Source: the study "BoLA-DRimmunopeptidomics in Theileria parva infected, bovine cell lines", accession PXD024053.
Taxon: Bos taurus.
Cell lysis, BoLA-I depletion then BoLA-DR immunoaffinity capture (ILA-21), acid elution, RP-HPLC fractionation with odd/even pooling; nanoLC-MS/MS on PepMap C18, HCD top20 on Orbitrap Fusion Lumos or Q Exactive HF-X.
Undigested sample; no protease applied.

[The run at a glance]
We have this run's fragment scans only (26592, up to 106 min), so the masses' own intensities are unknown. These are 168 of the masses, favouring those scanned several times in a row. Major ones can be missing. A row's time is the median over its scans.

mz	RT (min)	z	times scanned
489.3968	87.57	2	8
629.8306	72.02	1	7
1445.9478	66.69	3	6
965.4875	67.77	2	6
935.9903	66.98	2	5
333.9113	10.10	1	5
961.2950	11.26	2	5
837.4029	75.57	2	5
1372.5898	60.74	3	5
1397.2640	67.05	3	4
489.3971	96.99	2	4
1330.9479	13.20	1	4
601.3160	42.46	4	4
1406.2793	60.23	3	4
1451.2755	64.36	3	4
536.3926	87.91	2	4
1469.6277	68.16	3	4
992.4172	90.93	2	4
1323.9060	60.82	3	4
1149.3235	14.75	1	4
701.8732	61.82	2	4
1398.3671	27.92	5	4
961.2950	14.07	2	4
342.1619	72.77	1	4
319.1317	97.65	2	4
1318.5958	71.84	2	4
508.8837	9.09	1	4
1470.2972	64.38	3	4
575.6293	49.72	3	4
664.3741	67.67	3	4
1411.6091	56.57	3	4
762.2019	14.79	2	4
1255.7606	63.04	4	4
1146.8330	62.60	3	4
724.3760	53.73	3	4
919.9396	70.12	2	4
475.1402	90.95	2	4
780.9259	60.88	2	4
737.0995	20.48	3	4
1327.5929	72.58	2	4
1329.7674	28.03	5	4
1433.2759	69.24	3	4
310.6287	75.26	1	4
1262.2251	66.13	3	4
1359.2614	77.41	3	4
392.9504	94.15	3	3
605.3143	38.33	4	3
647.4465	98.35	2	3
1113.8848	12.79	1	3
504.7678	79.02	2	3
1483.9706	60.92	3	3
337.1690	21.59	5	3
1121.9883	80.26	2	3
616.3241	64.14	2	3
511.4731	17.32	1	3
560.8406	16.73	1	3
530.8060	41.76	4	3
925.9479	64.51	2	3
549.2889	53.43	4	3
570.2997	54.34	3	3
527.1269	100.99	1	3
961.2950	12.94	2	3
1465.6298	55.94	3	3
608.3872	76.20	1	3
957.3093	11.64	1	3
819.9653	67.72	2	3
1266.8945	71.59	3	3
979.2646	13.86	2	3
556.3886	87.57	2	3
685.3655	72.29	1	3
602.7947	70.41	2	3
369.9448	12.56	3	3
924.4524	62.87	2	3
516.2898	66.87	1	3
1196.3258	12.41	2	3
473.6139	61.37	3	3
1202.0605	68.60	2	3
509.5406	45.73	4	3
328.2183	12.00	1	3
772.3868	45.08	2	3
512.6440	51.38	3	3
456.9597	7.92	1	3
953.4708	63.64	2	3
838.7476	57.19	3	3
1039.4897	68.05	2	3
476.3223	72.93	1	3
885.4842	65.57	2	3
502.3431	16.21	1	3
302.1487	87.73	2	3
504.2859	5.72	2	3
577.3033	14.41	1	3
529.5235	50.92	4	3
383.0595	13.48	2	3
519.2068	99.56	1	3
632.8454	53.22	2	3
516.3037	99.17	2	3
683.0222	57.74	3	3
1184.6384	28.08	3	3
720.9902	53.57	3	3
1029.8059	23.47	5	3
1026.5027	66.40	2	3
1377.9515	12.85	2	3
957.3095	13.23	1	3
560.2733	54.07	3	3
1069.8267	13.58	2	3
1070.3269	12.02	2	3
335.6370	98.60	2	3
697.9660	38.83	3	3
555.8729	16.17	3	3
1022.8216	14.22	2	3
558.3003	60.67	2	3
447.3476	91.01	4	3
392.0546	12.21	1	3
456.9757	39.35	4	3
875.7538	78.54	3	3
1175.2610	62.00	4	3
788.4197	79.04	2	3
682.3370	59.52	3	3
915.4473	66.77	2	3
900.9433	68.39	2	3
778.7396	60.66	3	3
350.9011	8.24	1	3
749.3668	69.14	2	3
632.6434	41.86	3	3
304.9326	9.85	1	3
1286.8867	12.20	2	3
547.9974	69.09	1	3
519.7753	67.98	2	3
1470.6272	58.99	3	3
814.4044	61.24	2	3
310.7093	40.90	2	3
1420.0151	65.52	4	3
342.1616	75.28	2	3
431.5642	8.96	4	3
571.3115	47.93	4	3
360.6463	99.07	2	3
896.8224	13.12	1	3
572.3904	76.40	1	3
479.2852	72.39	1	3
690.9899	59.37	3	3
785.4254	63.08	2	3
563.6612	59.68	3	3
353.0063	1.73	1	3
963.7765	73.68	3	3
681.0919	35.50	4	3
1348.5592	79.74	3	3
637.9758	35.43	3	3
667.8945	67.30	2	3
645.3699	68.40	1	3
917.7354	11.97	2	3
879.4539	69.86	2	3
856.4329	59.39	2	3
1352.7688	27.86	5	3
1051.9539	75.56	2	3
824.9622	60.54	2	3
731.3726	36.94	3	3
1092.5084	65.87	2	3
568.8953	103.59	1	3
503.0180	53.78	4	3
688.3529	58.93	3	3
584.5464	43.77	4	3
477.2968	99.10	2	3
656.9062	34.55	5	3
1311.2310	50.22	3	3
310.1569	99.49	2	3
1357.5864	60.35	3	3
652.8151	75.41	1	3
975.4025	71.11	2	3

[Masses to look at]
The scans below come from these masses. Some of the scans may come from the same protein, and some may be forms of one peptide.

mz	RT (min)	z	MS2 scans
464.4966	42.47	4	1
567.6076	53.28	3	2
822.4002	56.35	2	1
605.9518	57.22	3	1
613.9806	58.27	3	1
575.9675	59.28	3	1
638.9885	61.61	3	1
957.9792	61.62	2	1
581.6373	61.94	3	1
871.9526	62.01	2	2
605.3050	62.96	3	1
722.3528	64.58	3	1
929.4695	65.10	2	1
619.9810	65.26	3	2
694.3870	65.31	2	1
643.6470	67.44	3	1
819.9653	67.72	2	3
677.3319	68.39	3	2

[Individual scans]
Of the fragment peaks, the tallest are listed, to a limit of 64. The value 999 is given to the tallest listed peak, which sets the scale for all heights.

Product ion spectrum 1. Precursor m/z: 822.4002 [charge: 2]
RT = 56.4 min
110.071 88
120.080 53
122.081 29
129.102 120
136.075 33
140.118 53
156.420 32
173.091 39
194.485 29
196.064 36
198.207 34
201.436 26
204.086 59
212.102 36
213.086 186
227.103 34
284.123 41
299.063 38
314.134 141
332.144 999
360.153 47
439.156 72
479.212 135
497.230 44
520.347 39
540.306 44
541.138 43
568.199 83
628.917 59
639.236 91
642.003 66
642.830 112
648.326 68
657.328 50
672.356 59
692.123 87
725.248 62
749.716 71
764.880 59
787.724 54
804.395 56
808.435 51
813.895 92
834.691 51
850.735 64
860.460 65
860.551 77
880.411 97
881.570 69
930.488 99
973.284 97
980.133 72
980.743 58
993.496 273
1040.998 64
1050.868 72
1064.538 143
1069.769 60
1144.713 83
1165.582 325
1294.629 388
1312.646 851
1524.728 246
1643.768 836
Peak assignments: 332.144 (y3), 1312.646 (b12), 1294.629 (b12-H2O), 1165.582 (b11), 993.496 (b9), 1524.728 (b14), 213.086 (int(PD)), 1064.538 (b10), 314.134 (y3-H2O), 479.212 (y4), 880.411 (b8), 639.236 (b6), 110.071 (immonium H), 568.199 (b5), 439.156 (b4), 764.880 (y14++), 120.080 (immonium F), 360.153 (int(FPD)), 173.091 (int(AT))
Candidate: DDAHEAKLIATFPDT
ID confidence: very high
Other contenders: nothing close
Source protein: Integrin alpha-6 (ITGA6, E1BFQ6)

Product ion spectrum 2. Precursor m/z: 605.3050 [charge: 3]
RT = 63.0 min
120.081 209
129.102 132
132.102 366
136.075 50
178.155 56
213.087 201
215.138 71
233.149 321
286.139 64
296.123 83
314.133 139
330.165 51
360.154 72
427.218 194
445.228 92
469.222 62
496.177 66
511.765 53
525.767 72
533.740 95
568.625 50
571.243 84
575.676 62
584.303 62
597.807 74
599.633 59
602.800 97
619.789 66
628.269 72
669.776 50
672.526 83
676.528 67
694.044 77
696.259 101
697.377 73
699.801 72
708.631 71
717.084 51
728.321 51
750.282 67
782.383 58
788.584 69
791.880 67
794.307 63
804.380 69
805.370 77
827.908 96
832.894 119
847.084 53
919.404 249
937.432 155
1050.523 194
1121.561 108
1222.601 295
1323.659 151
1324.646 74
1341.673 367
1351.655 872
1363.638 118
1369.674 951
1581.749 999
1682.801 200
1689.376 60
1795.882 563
Peak assignments: 1581.749 (b15), 1369.674 (b13), 1351.655 (b13-H2O), 1341.673 (a13), 132.102 (y1), 233.149 (y2), 1222.601 (b12), 120.081 (immonium F), 213.087 (int(PD)), 1682.801 (b16), 427.218 (y4-H2O), 1050.523 (b10), 937.432 (b9), 314.133 (int(PDT)), 832.894 (b16-H2O++), 1121.561 (b11), 696.259 (b7), 602.800 (b12-H2O++), 445.228 (y4), 296.123 (int(PDT-H2O)), 525.767 (b10++), 360.154 (int(FPD)), 215.138 (y2-H2O), 496.177 (b5), 469.222 (b9++), 599.633 (prec-NH3+++), 782.383 (b15-H2O++), 330.165 (y3-H2O)
Candidate: GDDAHEAKLIATFPDTL
ID confidence: very high
Other contenders: nothing close
Source protein: Integrin alpha-6 (ITGA6, E1BFQ6)

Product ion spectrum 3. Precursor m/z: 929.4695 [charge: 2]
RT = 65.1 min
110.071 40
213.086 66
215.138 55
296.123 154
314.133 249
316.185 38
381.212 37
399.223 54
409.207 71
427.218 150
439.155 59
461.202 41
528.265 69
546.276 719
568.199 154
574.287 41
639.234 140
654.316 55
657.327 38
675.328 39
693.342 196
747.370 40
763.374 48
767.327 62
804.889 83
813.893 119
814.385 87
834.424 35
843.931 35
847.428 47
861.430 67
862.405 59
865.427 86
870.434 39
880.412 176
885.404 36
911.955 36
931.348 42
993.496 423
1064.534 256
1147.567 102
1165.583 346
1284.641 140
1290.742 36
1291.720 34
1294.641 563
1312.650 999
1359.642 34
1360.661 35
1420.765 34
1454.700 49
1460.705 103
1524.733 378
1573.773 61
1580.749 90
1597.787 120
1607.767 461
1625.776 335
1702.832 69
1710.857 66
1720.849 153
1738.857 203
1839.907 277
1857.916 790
Compared with scan 1, this peptide measures about 214.14 Da heavier. The peaks in common include that scan's b5, b6, b8, b9, b10, b11, b12 and b14. Shifted by that mass: scan 1's y3 to 546.276 (y5 here), y4 to 693.342 (y6 here).
Peak assignments: 1312.650 (b12), 1857.916 (prec), 546.276 (y5), 1294.641 (b12-H2O), 1607.767 (b15-H2O), 993.496 (b9), 1524.733 (b14), 1165.583 (b11), 1625.776 (b15), 1064.534 (b10), 314.133 (int(PDT)), 1738.857 (b16), 693.342 (y6), 880.412 (b8), 568.199 (b5), 296.123 (int(PDT-H2O)), 1720.849 (b16-H2O), 427.218 (int(PDTL)), 639.234 (b6), 1597.787 (a15), 1147.567 (b11-H2O), 865.427 (y8), 528.265 (y5-H2O), 213.086 (int(PD)), 1710.857 (a16), 767.327 (b7), 862.405 (b8-H2O), 439.155 (b4), 215.138 (y2-H2O), 461.202 (int(TFPD)), 574.287 (b11-H2O++), 110.071 (immonium H), 675.328 (y6-H2O), 316.185 (y3-H2O)
Candidate: DDAHEAKLIATFPDTLT
ID confidence: very high
Other contenders: nothing close
Source protein: Integrin alpha-6 (ITGA6, E1BFQ6)

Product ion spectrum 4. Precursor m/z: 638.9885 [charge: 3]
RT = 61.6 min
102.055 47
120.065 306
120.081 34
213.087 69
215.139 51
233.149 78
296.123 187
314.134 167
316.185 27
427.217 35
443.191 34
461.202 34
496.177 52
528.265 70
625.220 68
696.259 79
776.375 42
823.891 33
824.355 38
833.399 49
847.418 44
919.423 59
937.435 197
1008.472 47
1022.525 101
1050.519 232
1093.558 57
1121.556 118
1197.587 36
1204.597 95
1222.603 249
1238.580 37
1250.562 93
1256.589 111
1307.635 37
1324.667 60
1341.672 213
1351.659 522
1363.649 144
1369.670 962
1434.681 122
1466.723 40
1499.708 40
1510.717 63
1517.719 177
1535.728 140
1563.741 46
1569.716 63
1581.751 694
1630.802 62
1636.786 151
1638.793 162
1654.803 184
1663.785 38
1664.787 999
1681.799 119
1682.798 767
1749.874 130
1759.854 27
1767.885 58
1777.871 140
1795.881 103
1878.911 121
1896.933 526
Compared with scan 3, this peptide measures about 57.02 Da heavier. Moved by the same mass: that scan's b4 to 496.177 (b5 here), b5 to 625.220 (b6 here), b6 to 696.259 (b7 here), b7 to 824.355 (b8 here), b8 to 937.435 (b9 here).
Peak assignments: 1664.787 (b16-H2O), 1369.670 (b13), 1682.798 (b16), 1581.751 (b15), 1351.659 (b13-H2O), 120.065 (y1), 1222.603 (b12), 1050.519 (b10), 1341.672 (a13), 937.435 (b9), 296.123 (int(PDT-H2O)), 1654.803 (a16), 314.134 (int(PDT)), 1777.871 (b17-H2O), 1121.556 (b11), 1795.881 (b17), 1022.525 (a10), 1204.597 (b12-H2O), 696.259 (b7), 233.149 (y2), 528.265 (y5-H2O), 213.087 (int(PD)), 625.220 (b6), 919.423 (b9-H2O), 1767.885 (a17), 1093.558 (a11), 496.177 (b5), 215.139 (y2-H2O), 102.055 (y1-H2O), 1563.741 (b15-H2O), 847.418 (y8-H2O), 776.375 (y7-H2O), 1466.723 (b14), 824.355 (b8), 427.217 (int(PDTL)), 120.081 (immonium F), 461.202 (int(TFPD)), 316.185 (y3-H2O)
Candidate: GDDAHEAKLIATFPDTLT
ID confidence: very high
Other contenders: nothing close
Source protein: Integrin alpha-6 (ITGA6, E1BFQ6)

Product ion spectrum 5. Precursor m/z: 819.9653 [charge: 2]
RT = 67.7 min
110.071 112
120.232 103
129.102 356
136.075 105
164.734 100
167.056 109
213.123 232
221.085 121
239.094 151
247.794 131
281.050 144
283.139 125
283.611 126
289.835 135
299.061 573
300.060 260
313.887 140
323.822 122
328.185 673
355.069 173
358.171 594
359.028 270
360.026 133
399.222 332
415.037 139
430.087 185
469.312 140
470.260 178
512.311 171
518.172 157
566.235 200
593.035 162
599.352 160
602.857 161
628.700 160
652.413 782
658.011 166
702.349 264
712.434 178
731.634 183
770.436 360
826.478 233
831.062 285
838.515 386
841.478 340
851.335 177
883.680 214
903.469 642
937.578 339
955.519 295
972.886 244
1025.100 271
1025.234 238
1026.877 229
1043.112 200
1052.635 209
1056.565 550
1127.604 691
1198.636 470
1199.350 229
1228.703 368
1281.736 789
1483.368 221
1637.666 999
Peak assignments: 1281.736 (b12), 1127.604 (y11), 328.185 (b3), 358.171 (y4), 1056.565 (y10), 1198.636 (y12), 399.222 (int(DVIA)), 955.519 (y9), 826.478 (y8), 712.434 (y7), 512.311 (b5), 599.352 (y6), 469.312 (int(NIKL)), 283.139 (int(PNA))
Candidate: IDVIAATENIKLPNAG
ID confidence: high
Other contenders: nothing close
Source protein: Integrin alpha-6 (ITGA6, E1BFQ6)
Likely co-fragmented peptide: VPDVYQVSVPVRLPA (2+), giving 652.413 (y6), 702.349 (b6), 838.515 (y8), 937.578 (y9), 1228.703 (y11)

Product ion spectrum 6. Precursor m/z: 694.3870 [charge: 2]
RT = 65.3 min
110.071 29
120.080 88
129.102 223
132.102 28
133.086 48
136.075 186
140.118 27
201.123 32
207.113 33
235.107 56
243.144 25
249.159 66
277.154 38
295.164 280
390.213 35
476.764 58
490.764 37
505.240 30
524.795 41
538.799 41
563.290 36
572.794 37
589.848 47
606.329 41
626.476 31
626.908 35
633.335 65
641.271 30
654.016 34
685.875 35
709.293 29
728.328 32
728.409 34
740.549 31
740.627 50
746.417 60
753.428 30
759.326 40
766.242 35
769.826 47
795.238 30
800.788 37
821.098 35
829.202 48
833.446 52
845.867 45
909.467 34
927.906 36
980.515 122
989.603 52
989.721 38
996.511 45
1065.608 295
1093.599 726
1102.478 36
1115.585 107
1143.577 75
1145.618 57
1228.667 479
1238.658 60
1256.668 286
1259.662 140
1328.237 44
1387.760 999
Peak assignments: 1387.760 (prec), 1093.599 (b9), 1228.667 (a10), 1065.608 (a9), 1256.668 (b10), 295.164 (y2), 136.075 (immonium Y), 1259.662 (y10), 980.515 (b8), 120.080 (immonium F), 633.335 (b5), 1238.658 (b10-H2O), 746.417 (b6), 1145.618 (y9), 833.446 (b7), 277.154 (y2-H2O), 490.764 (b8++), 685.875 (prec-NH3++), 390.213 (b3), 728.409 (b6-H2O), 505.240 (b4), 132.102 (y1), 243.144 (b2)
Candidate: KNFDKLSFLYL
ID confidence: very high
Other contenders: nothing close
Source protein: Coatomer subunit alpha (COPA, Q27954)

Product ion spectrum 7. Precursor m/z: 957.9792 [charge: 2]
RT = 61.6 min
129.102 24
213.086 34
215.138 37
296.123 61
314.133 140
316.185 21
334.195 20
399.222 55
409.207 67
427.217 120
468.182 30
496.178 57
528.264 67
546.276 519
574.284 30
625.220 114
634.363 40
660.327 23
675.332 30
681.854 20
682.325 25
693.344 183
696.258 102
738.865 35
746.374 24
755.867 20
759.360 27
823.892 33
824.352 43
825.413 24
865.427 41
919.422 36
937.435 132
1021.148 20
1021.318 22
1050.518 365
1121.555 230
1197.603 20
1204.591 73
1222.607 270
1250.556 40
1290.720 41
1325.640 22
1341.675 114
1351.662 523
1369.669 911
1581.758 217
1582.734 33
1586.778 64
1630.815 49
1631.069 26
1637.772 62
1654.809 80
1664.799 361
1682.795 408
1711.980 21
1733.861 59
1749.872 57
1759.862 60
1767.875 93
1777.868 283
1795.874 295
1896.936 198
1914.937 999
The same neutral mass as scan 4, at another charge and at about the same time. Shared peaks include that scan's b9, b10, b11, b12, b13, b15, b16 and b17.
Peak assignments: 1914.937 (prec), 1369.669 (b13), 1351.662 (b13-H2O), 546.276 (y5), 1682.795 (b16), 1050.518 (b10), 1664.799 (b16-H2O), 1795.874 (b17), 1777.868 (b17-H2O), 1222.607 (b12), 1121.555 (b11), 1581.758 (b15), 693.344 (y6), 314.133 (int(PDT)), 937.435 (b9), 427.217 (int(PDTL)), 1341.675 (a13), 625.220 (b6), 696.258 (b7), 1767.875 (a17), 1654.809 (a16), 1204.591 (b12-H2O), 528.264 (y5-H2O), 296.123 (int(PDT-H2O)), 496.178 (b5), 824.352 (b8), 865.427 (y8), 1290.720 (y12), 215.138 (y2-H2O), 919.422 (b9-H2O), 213.086 (int(PD)), 468.182 (a5), 675.332 (y6-H2O), 316.185 (y3-H2O), 334.195 (y3)
Candidate: GDDAHEAKLIATFPDTLT
ID confidence: very high
Other contenders: nothing close
Source protein: Integrin alpha-6 (ITGA6, E1BFQ6)

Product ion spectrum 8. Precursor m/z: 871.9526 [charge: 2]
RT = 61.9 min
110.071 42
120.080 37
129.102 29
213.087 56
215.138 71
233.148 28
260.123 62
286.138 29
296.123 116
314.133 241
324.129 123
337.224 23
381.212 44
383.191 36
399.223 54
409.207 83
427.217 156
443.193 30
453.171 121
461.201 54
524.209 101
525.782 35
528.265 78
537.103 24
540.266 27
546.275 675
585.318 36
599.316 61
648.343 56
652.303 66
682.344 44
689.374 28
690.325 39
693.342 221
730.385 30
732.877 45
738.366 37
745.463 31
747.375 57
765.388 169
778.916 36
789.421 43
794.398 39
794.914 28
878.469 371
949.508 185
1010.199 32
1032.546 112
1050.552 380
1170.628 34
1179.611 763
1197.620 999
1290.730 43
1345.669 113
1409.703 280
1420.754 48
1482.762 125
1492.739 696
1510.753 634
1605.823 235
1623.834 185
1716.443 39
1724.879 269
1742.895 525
Against scan 3, this peptide measures about 115.03 Da lighter. Shared peaks include scan 3's y5 and y6. Moved by the same mass: that scan's b4 to 324.129 (b3 here), b5 to 453.171 (b4 here), b6 to 524.209 (b5 here), b7 to 652.303 (b6 here), b8 to 765.388 (b7 here).
Peak assignments: 1197.620 (b11), 1179.611 (b11-H2O), 1492.739 (b14-H2O), 546.275 (y5), 1510.753 (b14), 1742.895 (prec), 1050.552 (b10), 878.469 (b8), 1409.703 (b13), 314.133 (int(PDT)), 1605.823 (b15-H2O), 693.342 (y6), 1623.834 (b15), 949.508 (b9), 765.388 (b7), 427.217 (int(PDTL)), 1482.762 (a14), 324.129 (b3), 453.171 (b4), 296.123 (int(PDT-H2O)), 1032.546 (b10-H2O), 524.209 (b5), 528.265 (y5-H2O), 215.138 (y2-H2O), 652.303 (b6), 599.316 (b11++), 747.375 (b7-H2O), 213.087 (int(PD)), 461.201 (int(TFPD)), 1290.730 (y12), 110.071 (immonium H), 794.398 (y7), 120.080 (immonium F), 778.916 (y14++), 525.782 (b10++), 233.148 (y2)
Candidate: DAHEAKLIATFPDTLT
ID confidence: very high
Other contenders: nothing close
Source protein: Integrin alpha-6 (ITGA6, E1BFQ6)

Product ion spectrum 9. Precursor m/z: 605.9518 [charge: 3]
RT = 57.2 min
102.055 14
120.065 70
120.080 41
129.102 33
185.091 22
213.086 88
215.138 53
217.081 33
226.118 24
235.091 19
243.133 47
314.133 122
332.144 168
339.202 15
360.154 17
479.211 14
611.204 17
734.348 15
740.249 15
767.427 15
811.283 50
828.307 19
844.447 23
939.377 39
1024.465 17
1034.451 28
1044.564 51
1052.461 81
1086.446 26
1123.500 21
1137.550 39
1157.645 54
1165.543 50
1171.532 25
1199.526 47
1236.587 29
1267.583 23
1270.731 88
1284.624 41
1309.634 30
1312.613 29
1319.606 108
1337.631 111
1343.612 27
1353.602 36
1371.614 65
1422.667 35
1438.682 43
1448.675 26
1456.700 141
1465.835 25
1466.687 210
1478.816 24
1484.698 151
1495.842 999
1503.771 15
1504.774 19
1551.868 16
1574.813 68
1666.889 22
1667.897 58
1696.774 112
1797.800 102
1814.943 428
Relative to scan 1, this peptide measures about 172.05 Da heavier. The peaks in common include that scan's y3 and y4. Moved by the same mass: that scan's b4 to 611.204 (b6 here), b5 to 740.249 (b7 here), b6 to 811.283 (b8 here), b8 to 1052.461 (b10 here), b9 to 1165.543 (b11 here).
Peak assignments: 1466.687 (b14-H2O), 332.144 (y3), 1484.698 (b14), 1456.700 (a14), 314.133 (y3-H2O), 1696.774 (b16), 1337.631 (b13), 1052.461 (b10), 120.065 (y1), 1165.543 (b11), 811.283 (b8), 120.080 (immonium F), 939.377 (b9), 1137.550 (a11), 217.081 (y2-H2O), 1309.634 (a13), 1236.587 (b12), 1034.451 (b10-H2O), 235.091 (y2), 360.154 (int(FPD)), 1024.465 (a10), 611.204 (b6), 740.249 (b7), 479.211 (y4), 102.055 (y1-H2O)
Candidate: DGDDAHEAKLIATFPDT
ID confidence: very high
Other contenders: nothing close
Source protein: Integrin alpha-6 (ITGA6, E1BFQ6)

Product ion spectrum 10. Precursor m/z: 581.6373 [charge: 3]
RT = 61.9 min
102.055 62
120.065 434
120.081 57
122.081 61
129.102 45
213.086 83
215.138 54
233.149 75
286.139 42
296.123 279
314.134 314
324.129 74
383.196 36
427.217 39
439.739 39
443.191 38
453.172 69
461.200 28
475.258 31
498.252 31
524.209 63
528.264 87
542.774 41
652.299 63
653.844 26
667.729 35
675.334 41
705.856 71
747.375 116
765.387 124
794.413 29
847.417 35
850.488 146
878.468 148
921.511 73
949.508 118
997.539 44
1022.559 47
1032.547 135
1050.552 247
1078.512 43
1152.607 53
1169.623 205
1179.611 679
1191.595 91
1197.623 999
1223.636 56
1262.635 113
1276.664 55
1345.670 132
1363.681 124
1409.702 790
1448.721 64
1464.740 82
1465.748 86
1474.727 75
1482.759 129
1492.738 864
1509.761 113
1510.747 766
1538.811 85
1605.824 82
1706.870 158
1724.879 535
The same neutral mass as scan 8, in a different charge state and at about the same time. Recurring here: that scan's b7, b8, b9, b10, b11, b13, b14 and y2.
Peak assignments: 1197.623 (b11), 1492.738 (b14-H2O), 1409.702 (b13), 1510.747 (b14), 1179.611 (b11-H2O), 120.065 (y1), 314.134 (int(PDT)), 296.123 (int(PDT-H2O)), 1050.552 (b10), 1169.623 (a11), 878.468 (b8), 1032.547 (b10-H2O), 1482.759 (a14), 765.387 (b7), 949.508 (b9), 747.375 (b7-H2O), 528.264 (y5-H2O), 1538.811 (y14-H2O), 213.086 (int(PD)), 1605.824 (b15-H2O), 233.149 (y2), 324.129 (b3), 921.511 (a9), 453.172 (b4), 524.209 (b5), 652.299 (b6), 102.055 (y1-H2O), 120.081 (immonium F), 1276.664 (b12-H2O), 215.138 (y2-H2O), 1022.559 (a10), 675.334 (y6-H2O), 427.217 (int(PDTL)), 439.739 (b8++), 383.196 (b7++), 847.417 (y8-H2O), 475.258 (b9++), 461.200 (int(TFPD))
Candidate: DAHEAKLIATFPDTLT
ID confidence: very high
Other contenders: nothing close
Source protein: Integrin alpha-6 (ITGA6, E1BFQ6)

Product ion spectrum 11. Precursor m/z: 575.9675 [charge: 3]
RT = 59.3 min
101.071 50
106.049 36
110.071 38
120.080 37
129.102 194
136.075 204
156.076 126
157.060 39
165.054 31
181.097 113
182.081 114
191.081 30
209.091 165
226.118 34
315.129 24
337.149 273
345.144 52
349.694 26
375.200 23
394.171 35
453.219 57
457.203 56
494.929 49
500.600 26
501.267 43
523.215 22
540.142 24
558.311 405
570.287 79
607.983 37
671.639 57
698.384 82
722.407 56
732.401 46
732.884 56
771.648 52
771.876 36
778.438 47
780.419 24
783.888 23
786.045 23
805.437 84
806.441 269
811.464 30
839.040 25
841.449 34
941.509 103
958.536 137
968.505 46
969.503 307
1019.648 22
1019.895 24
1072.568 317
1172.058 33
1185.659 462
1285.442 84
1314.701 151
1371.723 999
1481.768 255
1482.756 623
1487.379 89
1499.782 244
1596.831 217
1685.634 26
Peak assignments: 1371.723 (y12), 1482.756 (b13-NH3), 1185.659 (y10), 1072.568 (y9), 337.149 (b3-H2O), 1481.768 (b13-H2O), 1499.782 (b13), 1596.831 (y14), 209.091 (b2-H2O), 1314.701 (y11), 958.536 (y8), 156.076 (y1), 941.509 (y8-NH3), 698.384 (y6), 570.287 (y5), 457.203 (y4), 101.071 (immonium Q), 110.071 (immonium H), 120.080 (immonium F), 394.171 (b4-H2O), 226.118 (int(PQ)), 811.464 (y7), 349.694 (y6++), 500.600 (y13+++), 315.129 (int(QGE)), 375.200 (int(INF)), 523.215 (b5-H2O)
Candidate: EPQGEINFLKLTEAH
ID confidence: very high
Other contenders: nothing close
Source protein: Integrin alpha-6 (ITGA6, E1BFQ6)

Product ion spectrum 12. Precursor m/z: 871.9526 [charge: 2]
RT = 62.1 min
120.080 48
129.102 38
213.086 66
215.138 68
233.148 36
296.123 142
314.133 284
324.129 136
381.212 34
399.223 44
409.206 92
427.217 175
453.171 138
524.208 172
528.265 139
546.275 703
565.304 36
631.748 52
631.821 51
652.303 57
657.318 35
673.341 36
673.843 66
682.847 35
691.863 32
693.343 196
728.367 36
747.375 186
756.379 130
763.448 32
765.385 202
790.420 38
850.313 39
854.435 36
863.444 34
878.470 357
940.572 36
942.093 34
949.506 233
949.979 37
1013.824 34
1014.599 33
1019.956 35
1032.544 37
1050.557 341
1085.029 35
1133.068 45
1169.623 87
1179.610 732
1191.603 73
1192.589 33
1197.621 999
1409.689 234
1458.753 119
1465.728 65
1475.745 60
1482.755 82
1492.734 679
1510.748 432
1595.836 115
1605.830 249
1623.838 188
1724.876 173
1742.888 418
The same precursor as scan 8 and at about the same time. The peaks in common include that scan's b10, b11, b13, b14, b15, y2, y5 and y6.
Peak assignments: 1197.621 (b11), 1179.610 (b11-H2O), 546.275 (y5), 1492.734 (b14-H2O), 1510.748 (b14), 1742.888 (prec), 878.470 (b8), 1050.557 (b10), 314.133 (int(PDT)), 1605.830 (b15-H2O), 1409.689 (b13), 949.506 (b9), 765.385 (b7), 693.343 (y6), 1623.838 (b15), 747.375 (b7-H2O), 427.217 (int(PDTL)), 524.208 (b5), 296.123 (int(PDT-H2O)), 528.265 (y5-H2O), 453.171 (b4), 324.129 (b3), 1595.836 (a15), 1169.623 (a11), 1482.755 (a14), 215.138 (y2-H2O), 213.086 (int(PD)), 652.303 (b6), 120.080 (immonium F), 1032.544 (b10-H2O), 233.148 (y2), 863.444 (prec-NH3++)
Candidate: DAHEAKLIATFPDTLT
ID confidence: very high
Other contenders: nothing close
Source protein: Integrin alpha-6 (ITGA6, E1BFQ6)

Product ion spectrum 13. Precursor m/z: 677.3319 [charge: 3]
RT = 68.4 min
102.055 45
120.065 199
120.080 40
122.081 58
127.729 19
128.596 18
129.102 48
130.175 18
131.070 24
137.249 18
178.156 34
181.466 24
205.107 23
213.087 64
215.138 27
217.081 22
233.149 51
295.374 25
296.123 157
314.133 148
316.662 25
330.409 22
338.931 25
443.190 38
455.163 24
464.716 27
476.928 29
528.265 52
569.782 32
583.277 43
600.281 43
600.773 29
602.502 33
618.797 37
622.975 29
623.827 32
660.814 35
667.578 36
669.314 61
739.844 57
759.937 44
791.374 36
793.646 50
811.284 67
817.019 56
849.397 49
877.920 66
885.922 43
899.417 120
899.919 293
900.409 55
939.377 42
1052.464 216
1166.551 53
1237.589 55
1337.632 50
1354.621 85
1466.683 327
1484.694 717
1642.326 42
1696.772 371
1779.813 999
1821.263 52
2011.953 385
Compared with scan 7, the neutral mass is about 115.03 Da heavier. Moved by the same mass: that scan's b7 to 811.284 (b8 here), b8 to 939.377 (b9 here), b9 to 1052.464 (b10 here), b12 to 1337.632 (b13 here), b13 to 1484.694 (b14 here).
Peak assignments: 1779.813 (b17-H2O), 1484.694 (b14), 1696.772 (b16), 1466.683 (b14-H2O), 1052.464 (b10), 120.065 (y1), 296.123 (int(PDT-H2O)), 314.133 (int(PDT)), 899.417 (b17++), 811.284 (b8), 213.087 (int(PD)), 669.314 (b13++), 528.265 (y5-H2O), 233.149 (y2), 1337.632 (b13), 102.055 (y1-H2O), 583.277 (b11++), 939.377 (b9), 120.080 (immonium F), 618.797 (b12++), 791.374 (b15++), 215.138 (y2-H2O), 217.081 (int(DT))
Candidate: DGDDAHEAKLIATFPDTLT
ID confidence: very high
Other contenders: nothing close
Source protein: Integrin alpha-6 (ITGA6, E1BFQ6)

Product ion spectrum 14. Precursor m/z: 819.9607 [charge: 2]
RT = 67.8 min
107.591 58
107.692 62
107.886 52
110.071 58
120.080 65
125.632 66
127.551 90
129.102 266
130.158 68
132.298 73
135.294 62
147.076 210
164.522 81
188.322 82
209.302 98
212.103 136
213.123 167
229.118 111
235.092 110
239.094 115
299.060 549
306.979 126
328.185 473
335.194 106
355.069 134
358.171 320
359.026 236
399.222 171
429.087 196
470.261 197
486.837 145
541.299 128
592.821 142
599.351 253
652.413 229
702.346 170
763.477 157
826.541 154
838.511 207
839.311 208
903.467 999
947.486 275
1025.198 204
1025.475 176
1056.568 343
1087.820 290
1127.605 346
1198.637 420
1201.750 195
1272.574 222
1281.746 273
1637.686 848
The same precursor as scan 5 and at about the same time. Recurring here: scan 5's b3, b12, y4, y6, y10, y11 and y12.
Peak assignments: 328.185 (b3), 1198.637 (y12), 1127.605 (y11), 1056.568 (y10), 358.171 (y4), 1281.746 (b12), 599.351 (y6), 147.076 (y2), 399.222 (int(DVIA)), 229.118 (b2)
Candidate: IDVIAATENIKLPNAG
ID confidence: very high
Other contenders: nothing close
Source protein: Integrin alpha-6 (ITGA6, E1BFQ6)

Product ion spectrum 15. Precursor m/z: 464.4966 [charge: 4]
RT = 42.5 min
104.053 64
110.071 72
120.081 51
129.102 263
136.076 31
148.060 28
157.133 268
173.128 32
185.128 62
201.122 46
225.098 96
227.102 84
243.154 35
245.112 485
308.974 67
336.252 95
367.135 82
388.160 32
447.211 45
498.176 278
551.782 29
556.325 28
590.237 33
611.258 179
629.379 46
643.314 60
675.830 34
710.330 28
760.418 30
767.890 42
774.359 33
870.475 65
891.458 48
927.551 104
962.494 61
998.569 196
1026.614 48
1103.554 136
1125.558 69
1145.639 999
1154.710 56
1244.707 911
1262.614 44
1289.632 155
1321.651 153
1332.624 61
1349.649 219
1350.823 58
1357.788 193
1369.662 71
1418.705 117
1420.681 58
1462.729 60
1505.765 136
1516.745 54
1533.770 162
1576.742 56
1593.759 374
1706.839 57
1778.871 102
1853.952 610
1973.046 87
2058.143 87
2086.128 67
Peak assignments: 1145.639 (y9), 1244.707 (y10), 498.176 (b5), 998.569 (y8), 1357.788 (y11), 611.258 (b6), 225.098 (a2), 367.135 (b4), 110.071 (immonium H), 870.475 (y7), 104.053 (immonium M), 120.081 (immonium F), 710.330 (b7)
Candidate: HDGGMIVFKLERERPA
ID confidence: high
Other contenders: nothing close
Source protein: Coatomer subunit alpha (COPA, Q27954)

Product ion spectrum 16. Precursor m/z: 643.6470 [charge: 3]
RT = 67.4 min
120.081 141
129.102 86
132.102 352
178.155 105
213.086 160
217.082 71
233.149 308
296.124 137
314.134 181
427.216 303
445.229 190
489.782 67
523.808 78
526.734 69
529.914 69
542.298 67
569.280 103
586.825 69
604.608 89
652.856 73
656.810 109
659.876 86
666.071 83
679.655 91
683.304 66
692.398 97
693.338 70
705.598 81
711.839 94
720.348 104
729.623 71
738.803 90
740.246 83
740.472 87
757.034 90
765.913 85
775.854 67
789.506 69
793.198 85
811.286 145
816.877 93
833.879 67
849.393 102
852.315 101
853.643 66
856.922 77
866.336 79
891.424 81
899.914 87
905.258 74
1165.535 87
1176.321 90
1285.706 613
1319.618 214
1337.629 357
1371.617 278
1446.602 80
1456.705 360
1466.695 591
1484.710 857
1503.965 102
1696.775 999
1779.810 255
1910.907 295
Against scan 13, the neutral mass is about 101.05 Da lighter. The peaks in common include scan 13's b8, b13, b14 and b16.
Peak assignments: 1696.775 (b16), 1484.710 (b14), 1466.695 (b14-H2O), 1456.705 (a14), 1337.629 (b13), 132.102 (y1), 233.149 (y2), 427.216 (y4-H2O), 1779.810 (b17-H2O), 1319.618 (b13-H2O), 445.229 (y4), 314.134 (int(PDT)), 213.086 (int(PD)), 811.286 (b8), 120.081 (immonium F), 296.124 (int(PDT-H2O)), 1165.535 (b11), 740.246 (b7), 217.082 (int(DT)), 693.338 (y6), 526.734 (b10++), 586.825 (y11-NH3++)
Candidate: DGDDAHEAKLIATFPDTL
ID confidence: very high
Other contenders: nothing close
Source protein: Integrin alpha-6 (ITGA6, E1BFQ6)

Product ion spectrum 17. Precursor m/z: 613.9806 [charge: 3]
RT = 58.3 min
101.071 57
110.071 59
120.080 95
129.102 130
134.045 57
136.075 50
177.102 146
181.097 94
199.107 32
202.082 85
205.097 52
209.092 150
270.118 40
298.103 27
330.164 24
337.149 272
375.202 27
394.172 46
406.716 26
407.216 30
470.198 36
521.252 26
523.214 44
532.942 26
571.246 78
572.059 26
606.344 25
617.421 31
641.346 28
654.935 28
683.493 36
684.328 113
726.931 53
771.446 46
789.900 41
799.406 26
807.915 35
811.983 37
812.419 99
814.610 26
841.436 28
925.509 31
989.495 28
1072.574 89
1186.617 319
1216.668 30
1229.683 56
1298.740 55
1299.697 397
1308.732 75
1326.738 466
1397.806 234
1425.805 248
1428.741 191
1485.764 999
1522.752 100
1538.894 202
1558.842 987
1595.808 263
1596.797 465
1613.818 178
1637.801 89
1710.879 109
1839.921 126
Compared with scan 11, this peptide measures about 114.04 Da heavier. Shifted by that mass, divided by the ion's charge: that scan's y1 to 270.118 (y2 here), y4 to 571.246 (y5 here), y5 to 684.328 (y6 here), y6 to 812.419 (y7 here), y6++ to 406.716 (y7++ here).
Peak assignments: 1485.764 (y13), 1596.797 (y14-NH3), 1299.697 (y11), 1186.617 (y10), 337.149 (b3-H2O), 1595.808 (y14-H2O), 1428.741 (y12), 1613.818 (y14), 209.092 (b2-H2O), 1839.921 (prec), 684.328 (y6), 1710.879 (y15), 812.419 (y7), 120.080 (immonium F), 1072.574 (y9), 571.246 (y5), 110.071 (immonium H), 101.071 (immonium Q), 394.172 (b4-H2O), 523.214 (b5-H2O), 270.118 (y2), 470.198 (y4), 199.107 (a2), 925.509 (y8), 641.346 (y11-H2O++), 375.202 (int(INF)), 406.716 (y7++)
Candidate: EPQGEINFLKLTEAHN
ID confidence: very high
Other contenders: nothing close
Source protein: Integrin alpha-6 (ITGA6, E1BFQ6)

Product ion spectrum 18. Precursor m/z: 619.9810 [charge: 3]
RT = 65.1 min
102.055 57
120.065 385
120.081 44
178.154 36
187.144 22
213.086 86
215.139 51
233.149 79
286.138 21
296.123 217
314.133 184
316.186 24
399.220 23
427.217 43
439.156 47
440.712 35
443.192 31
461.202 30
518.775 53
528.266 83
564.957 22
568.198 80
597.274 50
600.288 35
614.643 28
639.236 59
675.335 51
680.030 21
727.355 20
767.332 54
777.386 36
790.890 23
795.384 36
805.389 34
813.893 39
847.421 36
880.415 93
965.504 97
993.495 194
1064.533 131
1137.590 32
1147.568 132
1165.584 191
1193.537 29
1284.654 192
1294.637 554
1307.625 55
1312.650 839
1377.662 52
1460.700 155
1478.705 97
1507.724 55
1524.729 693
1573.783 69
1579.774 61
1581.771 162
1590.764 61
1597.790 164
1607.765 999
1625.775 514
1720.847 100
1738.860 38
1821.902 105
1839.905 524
Same neutral mass as scan 3, at another charge and at about the same time. The peaks in common include scan 3's b8, b9, b10, b11, b12, b14, b15 and b16.
Peak assignments: 1607.765 (b15-H2O), 1312.650 (b12), 1524.729 (b14), 1294.637 (b12-H2O), 1625.775 (b15), 120.065 (y1), 296.123 (int(PDT-H2O)), 993.495 (b9), 1284.654 (a12), 1165.584 (b11), 314.133 (int(PDT)), 1597.790 (a15), 1147.568 (b11-H2O), 1064.533 (b10), 1720.847 (b16-H2O), 965.504 (a9), 880.415 (b8), 213.086 (int(PD)), 528.266 (y5-H2O), 568.198 (b5), 233.149 (y2), 639.236 (b6), 102.055 (y1-H2O), 767.332 (b7), 215.139 (y2-H2O), 675.335 (y6-H2O), 439.156 (b4), 120.081 (immonium F), 427.217 (int(PDTL)), 1738.860 (b16), 847.421 (y8-H2O), 440.712 (b8++), 1137.590 (a11), 461.202 (int(TFPD)), 316.186 (y3-H2O)
Candidate: DDAHEAKLIATFPDTLT
ID confidence: very high
Other contenders: nothing close
Source protein: Integrin alpha-6 (ITGA6, E1BFQ6)

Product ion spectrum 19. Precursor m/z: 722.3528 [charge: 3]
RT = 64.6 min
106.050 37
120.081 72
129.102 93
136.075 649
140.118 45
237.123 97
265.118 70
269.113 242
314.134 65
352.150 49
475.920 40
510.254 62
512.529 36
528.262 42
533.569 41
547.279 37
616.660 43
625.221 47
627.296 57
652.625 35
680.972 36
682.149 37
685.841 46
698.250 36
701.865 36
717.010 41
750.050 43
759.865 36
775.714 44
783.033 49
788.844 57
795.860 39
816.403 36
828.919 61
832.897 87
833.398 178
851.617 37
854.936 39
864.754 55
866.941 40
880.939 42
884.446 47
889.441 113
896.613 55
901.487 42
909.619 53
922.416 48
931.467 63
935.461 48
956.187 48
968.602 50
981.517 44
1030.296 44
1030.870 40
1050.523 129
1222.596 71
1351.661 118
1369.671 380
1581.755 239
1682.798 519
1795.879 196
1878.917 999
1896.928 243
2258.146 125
Compared with scan 7, this peptide measures about 250.09 Da heavier. Recurring here: scan 7's b6, b10, b12, b13, b15, b16 and b17.
Peak assignments: 1878.917 (b18-H2O), 136.075 (immonium Y), 1682.798 (b16), 1369.671 (b13), 1896.928 (b18), 269.113 (y2), 1581.755 (b15), 1795.879 (b17), 1050.523 (b10), 1351.661 (b13-H2O), 889.441 (b17-H2O++), 237.123 (int(TY-CO)), 832.897 (b16-H2O++), 120.081 (immonium F), 1222.596 (b12), 265.118 (int(TY)), 314.134 (int(PDT)), 352.150 (y3-H2O), 625.221 (b6), 528.262 (int(PDTLT)), 106.050 (y1)
Candidate: GDDAHEAKLIATFPDTLTYS
ID confidence: high
Other contenders: nothing close
Source protein: Integrin alpha-6 (ITGA6, E1BFQ6)

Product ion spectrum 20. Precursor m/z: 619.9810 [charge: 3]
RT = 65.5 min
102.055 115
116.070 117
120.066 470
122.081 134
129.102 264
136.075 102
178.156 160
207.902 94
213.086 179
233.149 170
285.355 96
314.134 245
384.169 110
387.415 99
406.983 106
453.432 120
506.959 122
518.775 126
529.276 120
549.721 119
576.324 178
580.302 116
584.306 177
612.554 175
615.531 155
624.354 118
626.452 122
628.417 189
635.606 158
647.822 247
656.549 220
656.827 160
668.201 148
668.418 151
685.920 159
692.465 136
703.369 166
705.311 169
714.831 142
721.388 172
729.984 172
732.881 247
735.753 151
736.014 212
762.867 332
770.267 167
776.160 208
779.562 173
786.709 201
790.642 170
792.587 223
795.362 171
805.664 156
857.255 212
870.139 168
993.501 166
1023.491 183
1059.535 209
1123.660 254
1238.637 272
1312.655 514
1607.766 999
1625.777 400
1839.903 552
Same precursor as scan 18 and at about the same time. Shared peaks include that scan's b9, b12, b15, y1 and y2.
Peak assignments: 1607.766 (b15-H2O), 1312.655 (b12), 120.066 (y1), 1625.777 (b15), 762.867 (b14++), 647.822 (b12-H2O++), 314.134 (int(PDT)), 233.149 (y2), 993.501 (b9), 656.827 (b12++), 102.055 (y1-H2O), 384.169 (b7++)
Candidate: DDAHEAKLIATFPDTLT
ID confidence: high
Other contenders: nothing close
Source protein: Integrin alpha-6 (ITGA6, E1BFQ6)

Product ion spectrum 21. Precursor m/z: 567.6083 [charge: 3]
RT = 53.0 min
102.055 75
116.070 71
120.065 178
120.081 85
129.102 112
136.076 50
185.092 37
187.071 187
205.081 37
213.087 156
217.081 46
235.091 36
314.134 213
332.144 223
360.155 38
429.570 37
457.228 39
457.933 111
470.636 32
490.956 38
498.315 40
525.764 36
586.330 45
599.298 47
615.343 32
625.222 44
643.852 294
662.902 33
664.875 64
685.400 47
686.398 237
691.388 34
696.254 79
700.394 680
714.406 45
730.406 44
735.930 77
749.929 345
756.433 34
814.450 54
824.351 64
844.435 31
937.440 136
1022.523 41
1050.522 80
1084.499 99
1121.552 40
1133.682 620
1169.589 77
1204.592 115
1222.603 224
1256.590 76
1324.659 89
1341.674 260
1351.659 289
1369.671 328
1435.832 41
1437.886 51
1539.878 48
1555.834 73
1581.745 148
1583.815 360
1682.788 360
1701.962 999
Compared with scan 1, the neutral mass is about 57.02 Da heavier. Recurring here: that scan's y3. Shifted by that mass: that scan's b5 to 625.222 (b6 here), b6 to 696.254 (b7 here), b8 to 937.440 (b9 here), b9 to 1050.522 (b10 here), b10 to 1121.552 (b11 here).
Peak assignments: 1369.671 (b13), 1351.659 (b13-H2O), 1341.674 (a13), 1222.603 (b12), 332.144 (y3), 314.134 (y3-H2O), 120.065 (y1), 1581.745 (b15), 937.440 (b9), 1204.592 (b12-H2O), 120.081 (immonium F), 1050.522 (b10), 696.254 (b7), 102.055 (y1-H2O), 824.351 (b8), 217.081 (y2-H2O), 625.222 (b6), 1022.523 (a10), 1121.552 (b11), 360.155 (int(FPD)), 235.091 (y2), 525.764 (b10++)
Candidate: GDDAHEAKLIATFPDT
ID confidence: very high
Other contenders: nothing close
Source protein: Integrin alpha-6 (ITGA6, E1BFQ6)

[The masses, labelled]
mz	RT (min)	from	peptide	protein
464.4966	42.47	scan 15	HDGGMIVFKLERERPA	COPA
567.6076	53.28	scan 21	GDDAHEAKLIATFPDT	ITGA6
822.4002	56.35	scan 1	DDAHEAKLIATFPDT	ITGA6
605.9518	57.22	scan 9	DGDDAHEAKLIATFPDT	ITGA6
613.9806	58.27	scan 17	EPQGEINFLKLTEAHN	ITGA6
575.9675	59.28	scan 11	EPQGEINFLKLTEAH	ITGA6
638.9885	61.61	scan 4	GDDAHEAKLIATFPDTLT	ITGA6
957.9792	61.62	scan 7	GDDAHEAKLIATFPDTLT	ITGA6
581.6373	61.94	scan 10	DAHEAKLIATFPDTLT	ITGA6
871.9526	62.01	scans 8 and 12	DAHEAKLIATFPDTLT	ITGA6
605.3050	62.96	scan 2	GDDAHEAKLIATFPDTL	ITGA6
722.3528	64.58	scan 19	GDDAHEAKLIATFPDTLTYS	ITGA6
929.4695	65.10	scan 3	DDAHEAKLIATFPDTLT	ITGA6
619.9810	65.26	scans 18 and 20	DDAHEAKLIATFPDTLT	ITGA6
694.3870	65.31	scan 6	KNFDKLSFLYL	COPA
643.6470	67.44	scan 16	DGDDAHEAKLIATFPDTL	ITGA6
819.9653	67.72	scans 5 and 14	IDVIAATENIKLPNAG	ITGA6
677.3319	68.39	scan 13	DGDDAHEAKLIATFPDTLT	ITGA6

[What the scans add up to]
- Scans 1, 2, 3, 4, 5, 7, 8, 9, 10, 11, 12, 13, 14, 16, 17, 18, 19, 20 and 21: 13 peptides of Integrin alpha-6 (ITGA6, E1BFQ6). These scans cover residues 730-750, 921-936 and 1018-1033 of its 1130 residues.
- Scans 6 and 15: 2 peptides of Coatomer subunit alpha (COPA, Q27954). These scans cover residues 310-325 and 698-708 of its 1224 residues.